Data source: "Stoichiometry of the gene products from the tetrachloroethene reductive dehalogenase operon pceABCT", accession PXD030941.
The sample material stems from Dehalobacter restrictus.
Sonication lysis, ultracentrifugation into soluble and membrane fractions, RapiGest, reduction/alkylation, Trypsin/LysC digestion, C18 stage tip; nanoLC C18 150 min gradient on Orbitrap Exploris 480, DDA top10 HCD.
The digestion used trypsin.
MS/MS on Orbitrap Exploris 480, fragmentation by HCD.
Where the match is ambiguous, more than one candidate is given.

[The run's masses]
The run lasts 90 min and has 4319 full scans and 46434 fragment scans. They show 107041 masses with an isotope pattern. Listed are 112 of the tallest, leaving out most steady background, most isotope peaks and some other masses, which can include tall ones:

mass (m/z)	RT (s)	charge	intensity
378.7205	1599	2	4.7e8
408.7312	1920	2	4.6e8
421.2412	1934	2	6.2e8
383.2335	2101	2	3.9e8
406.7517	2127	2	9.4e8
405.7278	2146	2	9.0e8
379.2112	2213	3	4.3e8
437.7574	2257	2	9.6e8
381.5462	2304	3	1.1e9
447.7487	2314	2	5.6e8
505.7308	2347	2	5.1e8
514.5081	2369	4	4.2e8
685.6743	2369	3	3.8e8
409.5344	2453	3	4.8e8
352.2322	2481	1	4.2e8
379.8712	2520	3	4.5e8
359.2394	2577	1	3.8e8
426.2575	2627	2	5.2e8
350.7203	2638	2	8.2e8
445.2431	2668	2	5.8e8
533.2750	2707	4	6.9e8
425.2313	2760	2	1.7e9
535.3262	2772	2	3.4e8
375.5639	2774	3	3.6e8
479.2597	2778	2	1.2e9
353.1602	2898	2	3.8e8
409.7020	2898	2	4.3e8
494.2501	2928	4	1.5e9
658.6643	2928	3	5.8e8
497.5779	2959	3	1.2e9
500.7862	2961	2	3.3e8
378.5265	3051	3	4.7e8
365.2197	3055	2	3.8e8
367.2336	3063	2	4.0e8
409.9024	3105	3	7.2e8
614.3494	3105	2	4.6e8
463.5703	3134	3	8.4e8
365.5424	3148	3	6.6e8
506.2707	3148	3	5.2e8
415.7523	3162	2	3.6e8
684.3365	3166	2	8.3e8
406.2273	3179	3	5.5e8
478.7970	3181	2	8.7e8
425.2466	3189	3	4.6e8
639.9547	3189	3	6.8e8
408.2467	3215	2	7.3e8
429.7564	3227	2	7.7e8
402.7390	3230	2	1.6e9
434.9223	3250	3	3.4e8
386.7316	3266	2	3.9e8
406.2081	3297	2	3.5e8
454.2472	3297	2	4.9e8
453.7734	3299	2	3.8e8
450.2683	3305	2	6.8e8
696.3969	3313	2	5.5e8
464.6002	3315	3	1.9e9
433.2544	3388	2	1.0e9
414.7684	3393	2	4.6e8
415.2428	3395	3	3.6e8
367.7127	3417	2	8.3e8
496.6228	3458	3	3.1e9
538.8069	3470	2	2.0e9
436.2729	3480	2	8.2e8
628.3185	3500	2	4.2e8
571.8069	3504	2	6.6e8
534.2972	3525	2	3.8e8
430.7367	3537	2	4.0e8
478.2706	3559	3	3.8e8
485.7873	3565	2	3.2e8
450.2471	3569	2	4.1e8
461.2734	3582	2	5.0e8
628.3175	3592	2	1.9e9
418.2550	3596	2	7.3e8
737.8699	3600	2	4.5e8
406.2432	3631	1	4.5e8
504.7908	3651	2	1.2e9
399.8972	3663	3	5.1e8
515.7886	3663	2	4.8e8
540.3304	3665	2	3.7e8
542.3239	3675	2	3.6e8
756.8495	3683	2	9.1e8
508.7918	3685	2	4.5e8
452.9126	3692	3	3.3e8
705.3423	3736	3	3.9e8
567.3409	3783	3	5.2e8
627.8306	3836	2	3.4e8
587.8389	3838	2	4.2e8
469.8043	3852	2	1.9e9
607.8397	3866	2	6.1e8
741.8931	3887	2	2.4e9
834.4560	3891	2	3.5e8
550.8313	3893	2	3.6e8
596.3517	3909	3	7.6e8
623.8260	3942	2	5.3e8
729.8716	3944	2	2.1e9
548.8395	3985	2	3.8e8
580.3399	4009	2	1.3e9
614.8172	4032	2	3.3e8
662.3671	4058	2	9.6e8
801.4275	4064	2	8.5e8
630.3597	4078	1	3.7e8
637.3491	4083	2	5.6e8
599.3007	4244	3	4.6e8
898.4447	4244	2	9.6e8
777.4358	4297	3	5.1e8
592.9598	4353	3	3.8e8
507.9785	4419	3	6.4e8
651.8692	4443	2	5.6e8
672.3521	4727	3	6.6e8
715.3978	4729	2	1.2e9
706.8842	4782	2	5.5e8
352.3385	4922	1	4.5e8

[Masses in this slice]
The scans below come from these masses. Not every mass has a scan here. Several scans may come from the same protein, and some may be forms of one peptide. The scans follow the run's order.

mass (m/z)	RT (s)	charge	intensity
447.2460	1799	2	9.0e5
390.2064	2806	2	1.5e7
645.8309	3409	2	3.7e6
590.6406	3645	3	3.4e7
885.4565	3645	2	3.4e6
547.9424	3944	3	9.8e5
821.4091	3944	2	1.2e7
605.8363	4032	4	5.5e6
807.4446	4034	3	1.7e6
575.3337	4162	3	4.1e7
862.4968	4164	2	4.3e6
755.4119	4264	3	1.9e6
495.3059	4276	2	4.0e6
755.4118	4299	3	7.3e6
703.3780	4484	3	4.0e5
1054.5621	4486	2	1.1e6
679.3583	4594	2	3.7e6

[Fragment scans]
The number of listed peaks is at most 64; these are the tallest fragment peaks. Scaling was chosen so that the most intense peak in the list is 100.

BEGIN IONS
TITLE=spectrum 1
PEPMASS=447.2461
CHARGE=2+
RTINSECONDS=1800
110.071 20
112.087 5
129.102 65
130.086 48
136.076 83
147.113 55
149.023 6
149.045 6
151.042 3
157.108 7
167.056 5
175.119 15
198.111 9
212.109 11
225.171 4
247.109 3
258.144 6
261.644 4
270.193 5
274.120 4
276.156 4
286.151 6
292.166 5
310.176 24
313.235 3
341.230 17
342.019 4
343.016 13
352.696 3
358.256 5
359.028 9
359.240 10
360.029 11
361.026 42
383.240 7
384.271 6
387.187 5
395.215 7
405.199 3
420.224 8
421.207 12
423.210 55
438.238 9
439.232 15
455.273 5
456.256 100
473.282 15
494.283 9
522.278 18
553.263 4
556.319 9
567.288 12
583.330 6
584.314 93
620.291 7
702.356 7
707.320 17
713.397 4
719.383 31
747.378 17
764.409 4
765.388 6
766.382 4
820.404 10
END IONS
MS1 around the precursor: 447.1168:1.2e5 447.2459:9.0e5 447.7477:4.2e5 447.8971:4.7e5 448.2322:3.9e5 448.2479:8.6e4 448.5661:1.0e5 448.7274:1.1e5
Fragment annotation: y1 = 147.11 | y2 = 310.18 | y3 = 438.24 | y4 = 553.26 | b2 = 270.19 | b3 = 341.23 | b4 = 456.26 | b5 = 584.31 | b6 = 747.38 | y1-H2O = 129.10 | y1-NH3 = 130.09 | y2-H2O = 292.17 | y3-H2O = 420.22 | y3-NH3 = 421.21 | b4-NH3 = 439.23 | b5-NH3 = 567.29 | a3 = 313.24 | a5 = 556.32 | a6 = 719.38 | immonium R-NH3 = 112.09 | immonium Y = 136.08
Candidate: RLAN(deam)QYK - 99%

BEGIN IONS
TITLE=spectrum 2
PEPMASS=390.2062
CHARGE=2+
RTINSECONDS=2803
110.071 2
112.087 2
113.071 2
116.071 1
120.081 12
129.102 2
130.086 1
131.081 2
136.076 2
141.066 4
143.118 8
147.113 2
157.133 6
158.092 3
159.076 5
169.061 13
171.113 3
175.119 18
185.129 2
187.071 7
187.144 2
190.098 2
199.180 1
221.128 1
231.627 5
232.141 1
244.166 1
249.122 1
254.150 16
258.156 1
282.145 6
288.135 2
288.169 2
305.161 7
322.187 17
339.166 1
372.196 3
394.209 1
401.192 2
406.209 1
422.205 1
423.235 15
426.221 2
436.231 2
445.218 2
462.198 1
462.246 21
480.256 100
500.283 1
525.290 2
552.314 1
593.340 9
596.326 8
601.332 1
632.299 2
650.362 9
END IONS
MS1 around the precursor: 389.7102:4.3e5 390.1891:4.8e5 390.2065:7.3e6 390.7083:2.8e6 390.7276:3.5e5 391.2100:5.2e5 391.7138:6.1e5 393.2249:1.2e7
Fragment annotation: y1 = 175.12 | y2 = 322.19 | y3 = 423.24 | y4 = 480.26 | y5 = 593.34 | y6 = 650.36 | b2 = 187.07 | y1-NH3 = 158.09 | y2-NH3 = 305.16 | y3-NH3 = 406.21 | y4-H2O = 462.25 | y4-H2O++ = 231.63 | y5-H2O++ = 288.17 | b2-H2O = 169.06 | b3-H2O = 282.15 | b4-H2O = 339.17 | a2 = 159.08 | GI-CO internal = 143.12 | GI internal = 171.11 | TF-CO internal = 221.13 | TF internal = 249.12 | immonium R-NH3 = 112.09 | immonium F = 120.08
Candidate: EGIGTFR - 99%
Source protein: Hydroxyethylthiazole kinase (thiM, A0A857DGF2)

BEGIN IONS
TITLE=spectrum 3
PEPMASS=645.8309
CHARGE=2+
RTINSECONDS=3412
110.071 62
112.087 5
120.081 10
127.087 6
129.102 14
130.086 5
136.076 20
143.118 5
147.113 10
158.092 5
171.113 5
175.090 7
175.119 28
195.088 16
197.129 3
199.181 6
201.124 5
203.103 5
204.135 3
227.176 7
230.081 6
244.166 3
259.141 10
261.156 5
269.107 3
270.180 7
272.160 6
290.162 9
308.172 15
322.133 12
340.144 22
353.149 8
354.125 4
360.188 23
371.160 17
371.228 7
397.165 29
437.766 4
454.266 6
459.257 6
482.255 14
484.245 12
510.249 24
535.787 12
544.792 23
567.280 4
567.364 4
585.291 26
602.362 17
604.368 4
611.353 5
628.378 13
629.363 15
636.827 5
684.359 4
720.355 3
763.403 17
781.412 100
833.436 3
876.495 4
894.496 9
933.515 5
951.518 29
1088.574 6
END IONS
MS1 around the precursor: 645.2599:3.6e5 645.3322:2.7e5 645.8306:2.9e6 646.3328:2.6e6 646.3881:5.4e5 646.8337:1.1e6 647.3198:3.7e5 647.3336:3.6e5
Fragment annotation: none
Candidate: not identified

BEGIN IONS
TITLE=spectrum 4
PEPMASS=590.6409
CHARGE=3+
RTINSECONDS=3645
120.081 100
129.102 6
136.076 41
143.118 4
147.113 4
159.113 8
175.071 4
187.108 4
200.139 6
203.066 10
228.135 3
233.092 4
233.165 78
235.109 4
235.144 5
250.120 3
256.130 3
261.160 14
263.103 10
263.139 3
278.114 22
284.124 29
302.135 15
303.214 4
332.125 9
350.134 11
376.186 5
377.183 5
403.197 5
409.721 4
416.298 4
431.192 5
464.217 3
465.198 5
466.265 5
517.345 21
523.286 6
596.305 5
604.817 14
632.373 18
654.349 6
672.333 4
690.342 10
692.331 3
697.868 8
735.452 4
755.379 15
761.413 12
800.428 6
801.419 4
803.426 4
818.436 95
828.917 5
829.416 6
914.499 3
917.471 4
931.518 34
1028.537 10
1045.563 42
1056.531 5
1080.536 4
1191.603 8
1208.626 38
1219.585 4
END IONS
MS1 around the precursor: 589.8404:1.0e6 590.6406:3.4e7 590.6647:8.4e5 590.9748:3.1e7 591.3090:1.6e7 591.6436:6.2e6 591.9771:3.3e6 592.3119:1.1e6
Fragment annotation: y1 = 147.11 | y2 = 303.21 | y3 = 416.30 | y4 = 517.35 | y5 = 632.37 | y6 = 761.41 | y7 = 818.44 | y7++ = 409.72 | y8 = 931.52 | y8++ = 466.27 | y9 = 1045.56 | y9++ = 523.29 | y10 = 1208.63 | y10++ = 604.82 | y11++ = 654.35 | y12++ = 697.87 | y13++ = 755.38 | y14++ = 828.92 | b2 = 261.16 | b3 = 376.19 | y1-H2O = 129.10 | y3-NH3++ = 200.14 | y7-H2O = 800.43 | y8-NH3 = 914.50 | y9-NH3 = 1028.54 | y10-NH3 = 1191.60 | y10-NH3++ = 596.31 | a2 = 233.17 | SV-CO internal = 159.11 | DS-CO internal = 175.07 | SV internal = 187.11 | DS internal = 203.07 | NL internal = 228.14 | FD-CO internal = 235.11 | VY-CO internal = 235.14 | YN-CO internal = 250.12 | FD internal = 263.10 | VY internal = 263.14 | YN internal = 278.11 | DSV-H2O internal = 284.12 | DSV internal = 302.14 | FDS-H2O internal = 332.13 | FDS internal = 350.13 | VYN internal = 377.18 | SVYN internal = 464.22 | DSVY internal = 465.20 | immonium F = 120.08 | immonium Y = 136.08 | y14++ 13C = 829.42
Candidate: LFDSVYNLGEDTIRK - 99%
Source protein: Hydroxyethylthiazole kinase (thiM, A0A857DGF2)

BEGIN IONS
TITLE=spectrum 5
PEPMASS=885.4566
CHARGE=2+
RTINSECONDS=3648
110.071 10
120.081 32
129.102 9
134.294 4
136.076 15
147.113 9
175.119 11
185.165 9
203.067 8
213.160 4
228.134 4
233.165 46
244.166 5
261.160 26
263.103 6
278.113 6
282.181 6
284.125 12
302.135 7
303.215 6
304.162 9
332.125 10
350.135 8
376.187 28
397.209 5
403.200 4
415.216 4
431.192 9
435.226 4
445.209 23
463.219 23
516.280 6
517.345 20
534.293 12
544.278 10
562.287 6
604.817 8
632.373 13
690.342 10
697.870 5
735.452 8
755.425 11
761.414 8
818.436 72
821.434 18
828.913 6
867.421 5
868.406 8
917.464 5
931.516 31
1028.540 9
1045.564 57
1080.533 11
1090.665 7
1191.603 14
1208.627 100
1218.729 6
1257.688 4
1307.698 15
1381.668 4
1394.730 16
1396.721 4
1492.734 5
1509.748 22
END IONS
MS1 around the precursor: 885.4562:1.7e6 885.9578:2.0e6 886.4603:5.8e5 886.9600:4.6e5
The same neutral mass as scan 4, in a different charge state and at about the same time. Recurring here: that scan's y6, y7, y8, y9, y10, y10++, y12++ and y14++.
Fragment annotation: y1 = 147.11 | y2 = 303.22 | y4 = 517.35 | y5 = 632.37 | y6 = 761.41 | y7 = 818.44 | y8 = 931.52 | y9 = 1045.56 | y10 = 1208.63 | y10++ = 604.82 | y11 = 1307.70 | y12 = 1394.73 | y12++ = 697.87 | y13 = 1509.75 | y14++ = 828.91 | b2 = 261.16 | b3 = 376.19 | b4 = 463.22 | b5 = 562.29 | y1-H2O = 129.10 | y9-NH3 = 1028.54 | y10-NH3 = 1191.60 | y13-NH3 = 1492.73 | b4-H2O = 445.21 | b5-H2O = 544.28 | a2 = 233.17 | a4 = 435.23 | a5 = 534.29 | DS internal = 203.07 | NL internal = 228.13 | FD internal = 263.10 | YN internal = 278.11 | DSV-H2O internal = 284.13 | DSV internal = 302.14 | FDS-H2O internal = 332.13 | FDS internal = 350.14 | immonium F = 120.08 | immonium Y = 136.08
Candidate: LFDSVYNLGEDTIRK - 99%
Source protein: Hydroxyethylthiazole kinase (thiM, A0A857DGF2)

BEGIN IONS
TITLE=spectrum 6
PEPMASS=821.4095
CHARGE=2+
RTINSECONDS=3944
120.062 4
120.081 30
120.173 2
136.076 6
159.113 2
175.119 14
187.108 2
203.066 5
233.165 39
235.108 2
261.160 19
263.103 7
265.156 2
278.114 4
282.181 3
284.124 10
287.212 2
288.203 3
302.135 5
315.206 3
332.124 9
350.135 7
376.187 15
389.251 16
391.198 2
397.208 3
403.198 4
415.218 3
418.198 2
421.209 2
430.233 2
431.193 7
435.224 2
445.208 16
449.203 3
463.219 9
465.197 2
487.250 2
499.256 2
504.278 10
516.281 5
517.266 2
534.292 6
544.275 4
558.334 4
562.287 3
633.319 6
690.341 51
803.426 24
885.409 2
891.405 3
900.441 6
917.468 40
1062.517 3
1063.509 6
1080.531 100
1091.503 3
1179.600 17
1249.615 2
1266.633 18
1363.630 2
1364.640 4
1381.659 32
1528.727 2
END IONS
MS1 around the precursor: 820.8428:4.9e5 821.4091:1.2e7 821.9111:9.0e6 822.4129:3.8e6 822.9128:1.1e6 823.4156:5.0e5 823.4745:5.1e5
Compared with scan 5, the neutral mass is about 128.09 Da lighter. The peaks in common include that scan's b2, b3, b4 and b5. Moved by the same mass: scan 5's y2 to 175.12 (y1 here), y4 to 389.25 (y3 here), y5 to 504.28 (y4 here), y6 to 633.32 (y5 here), y7 to 690.34 (y6 here).
Fragment annotation: y1 = 175.12 | y2 = 288.20 | y3 = 389.25 | y4 = 504.28 | y5 = 633.32 | y6 = 690.34 | y7 = 803.43 | y8 = 917.47 | y9 = 1080.53 | y10 = 1179.60 | y11 = 1266.63 | y12 = 1381.66 | y13 = 1528.73 | b2 = 261.16 | b3 = 376.19 | b4 = 463.22 | b5 = 562.29 | y4-NH3 = 487.25 | y8-NH3 = 900.44 | y9-H2O = 1062.52 | y9-NH3 = 1063.51 | y11-NH3 = 1249.62 | y12-NH3 = 1364.64 | b4-H2O = 445.21 | b5-H2O = 544.28 | a2 = 233.17 | a4 = 435.22 | a5 = 534.29 | SV-CO internal = 159.11 | SV internal = 187.11 | DS internal = 203.07 | FD-CO internal = 235.11 | FD internal = 263.10 | YN internal = 278.11 | DSV-H2O internal = 284.12 | DSV internal = 302.14 | FDS-H2O internal = 332.12 | FDS internal = 350.14 | YNL internal = 391.20 | FDSV internal = 449.20 | DSVY internal = 465.20 | immonium F = 120.08 | immonium Y = 136.08
Candidate: LFDSVYNLGEDTIR - 99%
Source protein: Hydroxyethylthiazole kinase (thiM, A0A857DGF2)

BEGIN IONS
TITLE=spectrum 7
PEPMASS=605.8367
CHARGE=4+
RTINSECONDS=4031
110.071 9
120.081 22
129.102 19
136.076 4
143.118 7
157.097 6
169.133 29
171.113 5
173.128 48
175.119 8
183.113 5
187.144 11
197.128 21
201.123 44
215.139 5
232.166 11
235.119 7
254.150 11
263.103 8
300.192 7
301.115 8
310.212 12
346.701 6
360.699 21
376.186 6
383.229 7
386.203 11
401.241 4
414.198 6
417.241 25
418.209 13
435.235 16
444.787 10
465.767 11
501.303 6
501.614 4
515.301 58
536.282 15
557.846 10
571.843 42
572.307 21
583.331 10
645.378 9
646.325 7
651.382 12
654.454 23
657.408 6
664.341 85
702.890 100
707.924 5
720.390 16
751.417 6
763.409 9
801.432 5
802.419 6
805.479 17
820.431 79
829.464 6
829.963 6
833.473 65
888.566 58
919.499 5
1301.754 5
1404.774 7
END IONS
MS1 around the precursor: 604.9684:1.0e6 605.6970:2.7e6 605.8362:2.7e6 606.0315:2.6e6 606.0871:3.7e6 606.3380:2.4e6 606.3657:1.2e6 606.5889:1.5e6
Fragment annotation: y1 = 175.12 | y3 = 435.24 | y4 = 536.28 | y6 = 664.34 | y7 = 763.41 | y8 = 820.43 | y9 = 919.50 | b5 = 583.33 | b6 = 720.39 | b6++ = 360.70 | b7 = 833.47 | b7++ = 417.24 | b8++ = 465.77 | b9++ = 515.30 | b10++ = 571.84 | b11++ = 645.38 | b12 = 1404.77 | b12++ = 702.89 | b13++ = 751.42 | b15++ = 829.46 | y3-NH3 = 418.21 | y6-H2O = 646.33 | y8-H2O = 802.42 | a7 = 805.48 | VG-CO internal = 129.10 | VG internal = 157.10 | PV-CO internal = 169.13 | PV internal = 197.13 | PVG internal = 254.15 | FD internal = 263.10 | IPV internal = 310.21 | IFD internal = 376.19 | PVIFD internal = 572.31 | immonium H = 110.07 | immonium F = 120.08 | immonium Y = 136.08 | b15++ 13C = 829.96
Candidate: RANQLHIPVIFDPVGVGATPYR - 99%
Source protein: Hydroxyethylthiazole kinase (thiM, A0A857DGF2)

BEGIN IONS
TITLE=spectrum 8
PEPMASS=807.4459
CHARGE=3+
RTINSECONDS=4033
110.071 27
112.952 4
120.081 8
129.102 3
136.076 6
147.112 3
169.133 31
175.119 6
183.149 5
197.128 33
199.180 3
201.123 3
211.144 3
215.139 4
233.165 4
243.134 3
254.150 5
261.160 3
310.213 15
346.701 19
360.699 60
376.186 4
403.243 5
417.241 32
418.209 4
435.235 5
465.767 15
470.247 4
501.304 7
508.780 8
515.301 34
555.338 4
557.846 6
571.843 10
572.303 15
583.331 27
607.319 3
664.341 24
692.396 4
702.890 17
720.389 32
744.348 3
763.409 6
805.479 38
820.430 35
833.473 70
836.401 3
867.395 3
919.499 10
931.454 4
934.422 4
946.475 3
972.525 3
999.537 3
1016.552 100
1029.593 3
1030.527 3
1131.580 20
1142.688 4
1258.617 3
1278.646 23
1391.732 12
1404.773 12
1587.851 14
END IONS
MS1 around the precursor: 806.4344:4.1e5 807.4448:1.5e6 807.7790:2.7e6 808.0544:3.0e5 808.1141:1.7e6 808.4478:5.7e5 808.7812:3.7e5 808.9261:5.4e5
Same neutral mass as scan 7, at another charge and at about the same time. Recurring here: that scan's b12, b12++, y1, y3, y6, y7, y8 and y9.
Fragment annotation: y1 = 175.12 | y3 = 435.24 | y5 = 607.32 | y6 = 664.34 | y7 = 763.41 | y8 = 820.43 | y9 = 919.50 | y10 = 1016.55 | y10++ = 508.78 | y11 = 1131.58 | y12 = 1278.65 | y13 = 1391.73 | y15 = 1587.85 | b4 = 470.25 | b5 = 583.33 | b6 = 720.39 | b6++ = 360.70 | b7 = 833.47 | b7++ = 417.24 | b8++ = 465.77 | b9 = 1029.59 | b9++ = 515.30 | b10 = 1142.69 | b10++ = 571.84 | b12 = 1404.77 | b12++ = 702.89 | y3-NH3 = 418.21 | a5 = 555.34 | a6 = 692.40 | a7 = 805.48 | PV-CO internal = 169.13 | IP-CO internal = 183.15 | PV internal = 197.13 | IP internal = 211.14 | IF-CO internal = 233.17 | PVG internal = 254.15 | IF internal = 261.16 | IPV internal = 310.21 | IFD internal = 376.19 | immonium H = 110.07 | immonium F = 120.08 | immonium Y = 136.08
Candidate: RANQLHIPVIFDPVGVGATPYR - 99%
Source protein: Hydroxyethylthiazole kinase (thiM, A0A857DGF2)

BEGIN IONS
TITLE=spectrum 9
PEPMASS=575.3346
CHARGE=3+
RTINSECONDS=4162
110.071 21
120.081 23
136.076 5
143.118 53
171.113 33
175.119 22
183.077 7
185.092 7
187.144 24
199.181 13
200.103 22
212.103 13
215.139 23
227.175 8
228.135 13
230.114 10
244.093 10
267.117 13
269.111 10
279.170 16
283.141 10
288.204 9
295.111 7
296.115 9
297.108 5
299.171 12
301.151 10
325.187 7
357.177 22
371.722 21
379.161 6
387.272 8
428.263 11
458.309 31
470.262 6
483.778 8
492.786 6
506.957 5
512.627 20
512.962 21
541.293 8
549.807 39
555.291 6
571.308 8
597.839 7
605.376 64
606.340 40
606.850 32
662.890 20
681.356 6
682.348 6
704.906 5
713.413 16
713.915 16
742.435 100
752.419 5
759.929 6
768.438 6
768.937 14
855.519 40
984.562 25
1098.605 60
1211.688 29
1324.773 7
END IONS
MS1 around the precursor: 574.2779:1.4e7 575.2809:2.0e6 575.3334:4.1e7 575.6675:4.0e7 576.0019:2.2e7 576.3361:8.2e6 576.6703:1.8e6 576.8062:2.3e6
Fragment annotation: y1 = 175.12 | y2 = 288.20 | y3 = 387.27 | y4 = 458.31 | y5 = 605.38 | y6 = 742.44 | y6++ = 371.72 | y7 = 855.52 | y7++ = 428.26 | y8 = 984.56 | y8++ = 492.79 | y9 = 1098.61 | y9++ = 549.81 | y10 = 1211.69 | y11 = 1324.77 | y11++ = 662.89 | y12++ = 713.41 | b2 = 171.11 | b3 = 299.17 | y8-H2O++ = 483.78 | y9-NH3++ = 541.29 | y10-NH3++ = 597.84 | y12-NH3++ = 704.91 | y13-H2O++ = 768.44 | y13-NH3++ = 768.94 | a2 = 143.12 | TL-CO internal = 187.14 | LL-CO internal = 199.18 | AQ internal = 200.10 | QT-H2O internal = 212.10 | TL internal = 215.14 | LL internal = 227.18 | LN internal = 228.14 | QT internal = 230.11 | NE internal = 244.09 | AQT-H2O internal = 283.14 | AQT internal = 301.15 | LNE internal = 357.18 | LLNE internal = 470.26 | immonium H = 110.07 | immonium F = 120.08 | y12++ 13C = 713.92
Candidate: VAQTLLNEIHFAVIR - 99%
Source protein: Hydroxyethylthiazole kinase (thiM, A0A857DGF2)

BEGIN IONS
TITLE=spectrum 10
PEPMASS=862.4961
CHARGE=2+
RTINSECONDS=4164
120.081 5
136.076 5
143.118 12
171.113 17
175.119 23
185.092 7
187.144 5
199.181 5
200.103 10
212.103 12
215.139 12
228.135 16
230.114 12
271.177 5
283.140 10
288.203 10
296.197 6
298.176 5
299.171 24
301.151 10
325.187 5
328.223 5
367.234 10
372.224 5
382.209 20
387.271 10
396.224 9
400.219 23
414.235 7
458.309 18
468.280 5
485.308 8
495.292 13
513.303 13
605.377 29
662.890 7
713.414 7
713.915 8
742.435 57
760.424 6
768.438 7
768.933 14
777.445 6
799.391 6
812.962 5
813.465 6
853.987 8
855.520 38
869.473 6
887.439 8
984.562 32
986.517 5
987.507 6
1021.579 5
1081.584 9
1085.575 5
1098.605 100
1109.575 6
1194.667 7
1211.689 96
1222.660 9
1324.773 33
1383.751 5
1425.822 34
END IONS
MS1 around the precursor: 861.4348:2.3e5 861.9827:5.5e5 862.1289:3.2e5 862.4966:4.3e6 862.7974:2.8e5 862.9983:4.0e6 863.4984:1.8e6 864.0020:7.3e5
The same neutral mass as scan 9, in a different charge state and at about the same time. Recurring here: that scan's y6, y7, y8, y9, y10, y11, y11++ and y12++.
Fragment annotation: y1 = 175.12 | y2 = 288.20 | y3 = 387.27 | y4 = 458.31 | y5 = 605.38 | y6 = 742.44 | y7 = 855.52 | y8 = 984.56 | y9 = 1098.61 | y10 = 1211.69 | y11 = 1324.77 | y11++ = 662.89 | y12 = 1425.82 | y12++ = 713.41 | y13++ = 777.45 | y14++ = 812.96 | b2 = 171.11 | b3 = 299.17 | b4 = 400.22 | b5 = 513.30 | b8 = 869.47 | y9-NH3 = 1081.58 | y10-NH3 = 1194.67 | y13-H2O++ = 768.44 | y13-NH3++ = 768.93 | b4-H2O = 382.21 | b5-H2O = 495.29 | a2 = 143.12 | a3 = 271.18 | a4 = 372.22 | a5 = 485.31 | parent-NH3++ = 853.99 | TL-CO internal = 187.14 | AQ internal = 200.10 | QT-H2O internal = 212.10 | TL internal = 215.14 | LN internal = 228.14 | QT internal = 230.11 | AQT-H2O internal = 283.14 | AQT internal = 301.15 | TLL internal = 328.22 | AQTL internal = 414.24 | immonium F = 120.08 | y12++ 13C = 713.92 | y14++ 13C = 813.47
Candidate: VAQTLLNEIHFAVIR - 99%
Source protein: Hydroxyethylthiazole kinase (thiM, A0A857DGF2)

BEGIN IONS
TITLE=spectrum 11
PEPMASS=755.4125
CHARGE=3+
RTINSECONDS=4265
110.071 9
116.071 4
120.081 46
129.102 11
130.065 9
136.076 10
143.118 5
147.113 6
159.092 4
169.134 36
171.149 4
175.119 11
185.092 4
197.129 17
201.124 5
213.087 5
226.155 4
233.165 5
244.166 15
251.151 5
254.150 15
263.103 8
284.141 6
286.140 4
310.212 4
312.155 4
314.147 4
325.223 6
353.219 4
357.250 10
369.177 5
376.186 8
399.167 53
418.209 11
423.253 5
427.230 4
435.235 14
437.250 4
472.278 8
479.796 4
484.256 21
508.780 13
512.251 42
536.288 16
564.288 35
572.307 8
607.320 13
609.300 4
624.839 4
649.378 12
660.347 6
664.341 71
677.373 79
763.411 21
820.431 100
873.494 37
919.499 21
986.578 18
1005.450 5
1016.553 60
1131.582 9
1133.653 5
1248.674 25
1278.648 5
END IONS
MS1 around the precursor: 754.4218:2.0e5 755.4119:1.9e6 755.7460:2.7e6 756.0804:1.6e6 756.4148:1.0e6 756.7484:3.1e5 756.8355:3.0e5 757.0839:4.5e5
Compared with scan 8, this peptide measures about 156.10 Da lighter. Shared peaks include scan 8's y6, y7, y8, y9, y10, y10++, y11 and y12. Shifted by that mass: scan 8's b4 to 314.15 (b3 here), b5 to 427.23 (b4 here), b6 to 564.29 (b5 here), b7 to 677.37 (b6 here), b9 to 873.49 (b8 here).
Fragment annotation: y1 = 175.12 | y3 = 435.24 | y4 = 536.29 | y5 = 607.32 | y6 = 664.34 | y7 = 763.41 | y8 = 820.43 | y9 = 919.50 | y10 = 1016.55 | y10++ = 508.78 | y11 = 1131.58 | y12 = 1278.65 | b3 = 314.15 | b4 = 427.23 | b5 = 564.29 | b6 = 677.37 | b8 = 873.49 | b8++ = 437.25 | b9 = 986.58 | b10 = 1133.65 | b11 = 1248.67 | b11++ = 624.84 | y3-NH3 = 418.21 | b6-NH3 = 660.35 | a6 = 649.38 | PV-CO internal = 169.13 | DP-CO internal = 185.09 | PV internal = 197.13 | DP internal = 213.09 | LH internal = 251.15 | PVG internal = 254.15 | FD internal = 263.10 | IPV internal = 310.21 | DPV internal = 312.16 | PVGV internal = 353.22 | DPVG internal = 369.18 | IFD internal = 376.19 | PVIFD internal = 572.31 | immonium H = 110.07 | immonium F = 120.08 | immonium Y = 136.08
Candidate: ANQLHIPVIFDPVGVGATPYR - 99%
Source protein: Hydroxyethylthiazole kinase (thiM, A0A857DGF2)

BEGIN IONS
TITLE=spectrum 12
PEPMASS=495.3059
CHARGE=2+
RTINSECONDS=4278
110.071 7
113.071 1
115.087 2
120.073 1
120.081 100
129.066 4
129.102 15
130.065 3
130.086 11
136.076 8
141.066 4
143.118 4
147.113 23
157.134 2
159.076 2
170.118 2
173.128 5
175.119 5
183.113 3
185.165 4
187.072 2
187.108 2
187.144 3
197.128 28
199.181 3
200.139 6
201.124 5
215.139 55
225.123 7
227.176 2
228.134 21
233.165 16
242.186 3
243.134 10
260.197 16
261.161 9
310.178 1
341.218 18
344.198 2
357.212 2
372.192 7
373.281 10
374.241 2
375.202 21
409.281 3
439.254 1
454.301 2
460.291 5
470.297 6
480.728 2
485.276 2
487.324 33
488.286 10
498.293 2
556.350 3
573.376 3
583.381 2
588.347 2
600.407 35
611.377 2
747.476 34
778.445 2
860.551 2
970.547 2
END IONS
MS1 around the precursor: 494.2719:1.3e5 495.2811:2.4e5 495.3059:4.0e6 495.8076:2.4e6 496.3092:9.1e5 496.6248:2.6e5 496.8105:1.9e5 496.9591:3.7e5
Fragment annotation: y1 = 147.11 | y2 = 260.20 | y3 = 373.28 | y4 = 487.32 | y5 = 600.41 | y6 = 747.48 | y6++ = 374.24 | b2 = 243.13 | y1-H2O = 129.10 | y1-NH3 = 130.09 | y2-H2O = 242.19 | y4-NH3 = 470.30 | y5-NH3 = 583.38 | b2-H2O = 225.12 | b3-H2O = 372.19 | b4-H2O = 485.28 | a2 = 215.14 | LL-CO internal = 199.18 | LN-CO internal = 200.14 | LL internal = 227.18 | LN internal = 228.13 | LF-CO internal = 233.17 | LF internal = 261.16 | LNL internal = 341.22 | FLN internal = 375.20 | LNLL internal = 454.30 | LFLN internal = 488.29 | immonium F = 120.08
Candidate: ELFLNLLK - 99%
Source protein: ATPase (GQ588_01675, A0A857DFZ1)

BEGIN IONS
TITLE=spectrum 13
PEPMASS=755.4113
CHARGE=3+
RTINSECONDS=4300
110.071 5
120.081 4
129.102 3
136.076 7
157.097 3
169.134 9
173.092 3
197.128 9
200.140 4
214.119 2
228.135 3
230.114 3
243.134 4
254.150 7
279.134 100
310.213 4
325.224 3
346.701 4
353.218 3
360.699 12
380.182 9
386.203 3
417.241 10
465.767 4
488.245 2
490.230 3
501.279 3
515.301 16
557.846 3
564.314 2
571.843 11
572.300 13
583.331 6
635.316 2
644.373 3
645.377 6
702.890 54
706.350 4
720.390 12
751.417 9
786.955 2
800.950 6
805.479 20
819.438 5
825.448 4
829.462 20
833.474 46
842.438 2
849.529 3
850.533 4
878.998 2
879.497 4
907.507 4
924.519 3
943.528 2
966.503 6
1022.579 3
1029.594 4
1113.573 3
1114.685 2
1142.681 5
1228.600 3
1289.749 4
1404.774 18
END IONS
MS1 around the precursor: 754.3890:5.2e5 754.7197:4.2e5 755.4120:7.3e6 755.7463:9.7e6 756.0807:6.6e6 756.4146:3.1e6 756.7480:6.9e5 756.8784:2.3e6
Relative to scan 8, this peptide measures about 156.10 Da lighter. Shared peaks include that scan's b7++, b8++, b9, b9++, b10, b10++, b12 and b12++. Shifted by that mass: scan 8's y3 to 279.13 (y2 here).
Fragment annotation: y2 = 279.13 | y3 = 380.18 | b5 = 583.33 | b6 = 720.39 | b6++ = 360.70 | b7 = 833.47 | b7++ = 417.24 | b8++ = 465.77 | b9 = 1029.59 | b9++ = 515.30 | b10 = 1142.68 | b10++ = 571.84 | b11 = 1289.75 | b11++ = 645.38 | b12 = 1404.77 | b12++ = 702.89 | b13++ = 751.42 | b14++ = 800.95 | b15++ = 829.46 | b16++ = 879.00 | b17++ = 907.51 | y5-H2O = 490.23 | y9-H2O = 842.44 | a7 = 805.48 | a10 = 1114.69 | VG-CO internal = 129.10 | VG internal = 157.10 | PV-CO internal = 169.13 | AT internal = 173.09 | PV internal = 197.13 | GVG internal = 214.12 | VGA internal = 228.14 | GAT internal = 230.11 | PVG internal = 254.15 | IPV internal = 310.21 | PVGV internal = 353.22 | immonium H = 110.07 | immonium F = 120.08 | immonium Y = 136.08 | b16++ 13C = 879.50
Candidate: RANQLHIPVIFDPVGVGATPY - 99%
Source protein: Hydroxyethylthiazole kinase (thiM, A0A857DGF2)

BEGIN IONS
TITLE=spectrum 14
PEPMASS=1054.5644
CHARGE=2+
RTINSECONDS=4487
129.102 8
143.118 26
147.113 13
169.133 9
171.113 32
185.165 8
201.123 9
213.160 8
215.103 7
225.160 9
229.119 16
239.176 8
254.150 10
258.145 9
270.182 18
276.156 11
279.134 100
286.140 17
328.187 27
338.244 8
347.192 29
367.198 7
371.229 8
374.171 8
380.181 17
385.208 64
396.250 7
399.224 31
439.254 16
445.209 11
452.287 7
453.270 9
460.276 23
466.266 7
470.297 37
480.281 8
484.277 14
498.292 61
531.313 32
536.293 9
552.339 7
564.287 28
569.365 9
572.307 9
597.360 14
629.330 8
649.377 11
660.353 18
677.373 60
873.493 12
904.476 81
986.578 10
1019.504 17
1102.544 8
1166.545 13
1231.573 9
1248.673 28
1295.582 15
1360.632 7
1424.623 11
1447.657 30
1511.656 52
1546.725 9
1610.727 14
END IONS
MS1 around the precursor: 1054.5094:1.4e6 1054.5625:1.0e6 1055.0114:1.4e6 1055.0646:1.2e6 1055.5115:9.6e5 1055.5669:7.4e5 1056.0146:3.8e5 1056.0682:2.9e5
Relative to scan 13, this peptide measures about 156.10 Da lighter. Recurring here: that scan's y2 and y3. Moved by the same mass: that scan's b6 to 564.29 (b5 here), b7 to 677.37 (b6 here), b9 to 873.49 (b8 here), b10 to 986.58 (b9 here), b12 to 1248.67 (b11 here).
Fragment annotation: y2 = 279.13 | y3 = 380.18 | b5 = 564.29 | b6 = 677.37 | b8 = 873.49 | b9 = 986.58 | b11 = 1248.67 | a5 = 536.29 | a6 = 649.38 | PVG internal = 254.15 | PVIFD internal = 572.31
Candidate: ANQLHIPVIFDPVGVGATPY - 90%
Source protein: Hydroxyethylthiazole kinase (thiM, A0A857DGF2)

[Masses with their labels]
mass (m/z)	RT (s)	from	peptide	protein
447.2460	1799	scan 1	RLAN(deam)QYK	-
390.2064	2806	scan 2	EGIGTFR	thiM
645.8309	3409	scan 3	unknown	-
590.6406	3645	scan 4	LFDSVYNLGEDTIRK	thiM
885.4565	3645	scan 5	LFDSVYNLGEDTIRK	thiM
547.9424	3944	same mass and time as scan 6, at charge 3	LFDSVYNLGEDTIR	thiM
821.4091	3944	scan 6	LFDSVYNLGEDTIR	thiM
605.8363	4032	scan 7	RANQLHIPVIFDPVGVGATPYR	thiM
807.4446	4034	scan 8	RANQLHIPVIFDPVGVGATPYR	thiM
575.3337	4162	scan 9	VAQTLLNEIHFAVIR	thiM
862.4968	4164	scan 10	VAQTLLNEIHFAVIR	thiM
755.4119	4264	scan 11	ANQLHIPVIFDPVGVGATPYR	thiM
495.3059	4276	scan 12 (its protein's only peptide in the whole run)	ELFLNLLK	ATPase (A0A857DFZ1) (rests on one peptide)
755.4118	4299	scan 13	RANQLHIPVIFDPVGVGATPY	thiM
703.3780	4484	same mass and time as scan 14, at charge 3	ANQLHIPVIFDPVGVGATPY	thiM
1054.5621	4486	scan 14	ANQLHIPVIFDPVGVGATPY	thiM
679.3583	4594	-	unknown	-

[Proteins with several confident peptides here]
- Scans 2, 4, 5, 6, 7, 8, 9, 10, 11, 13 and 14: 8 peptides of Hydroxyethylthiazole kinase (thiM, A0A857DGF2). These scans cover residues 84-105, 108-122, 240-246 and 249-263 of its 271 residues.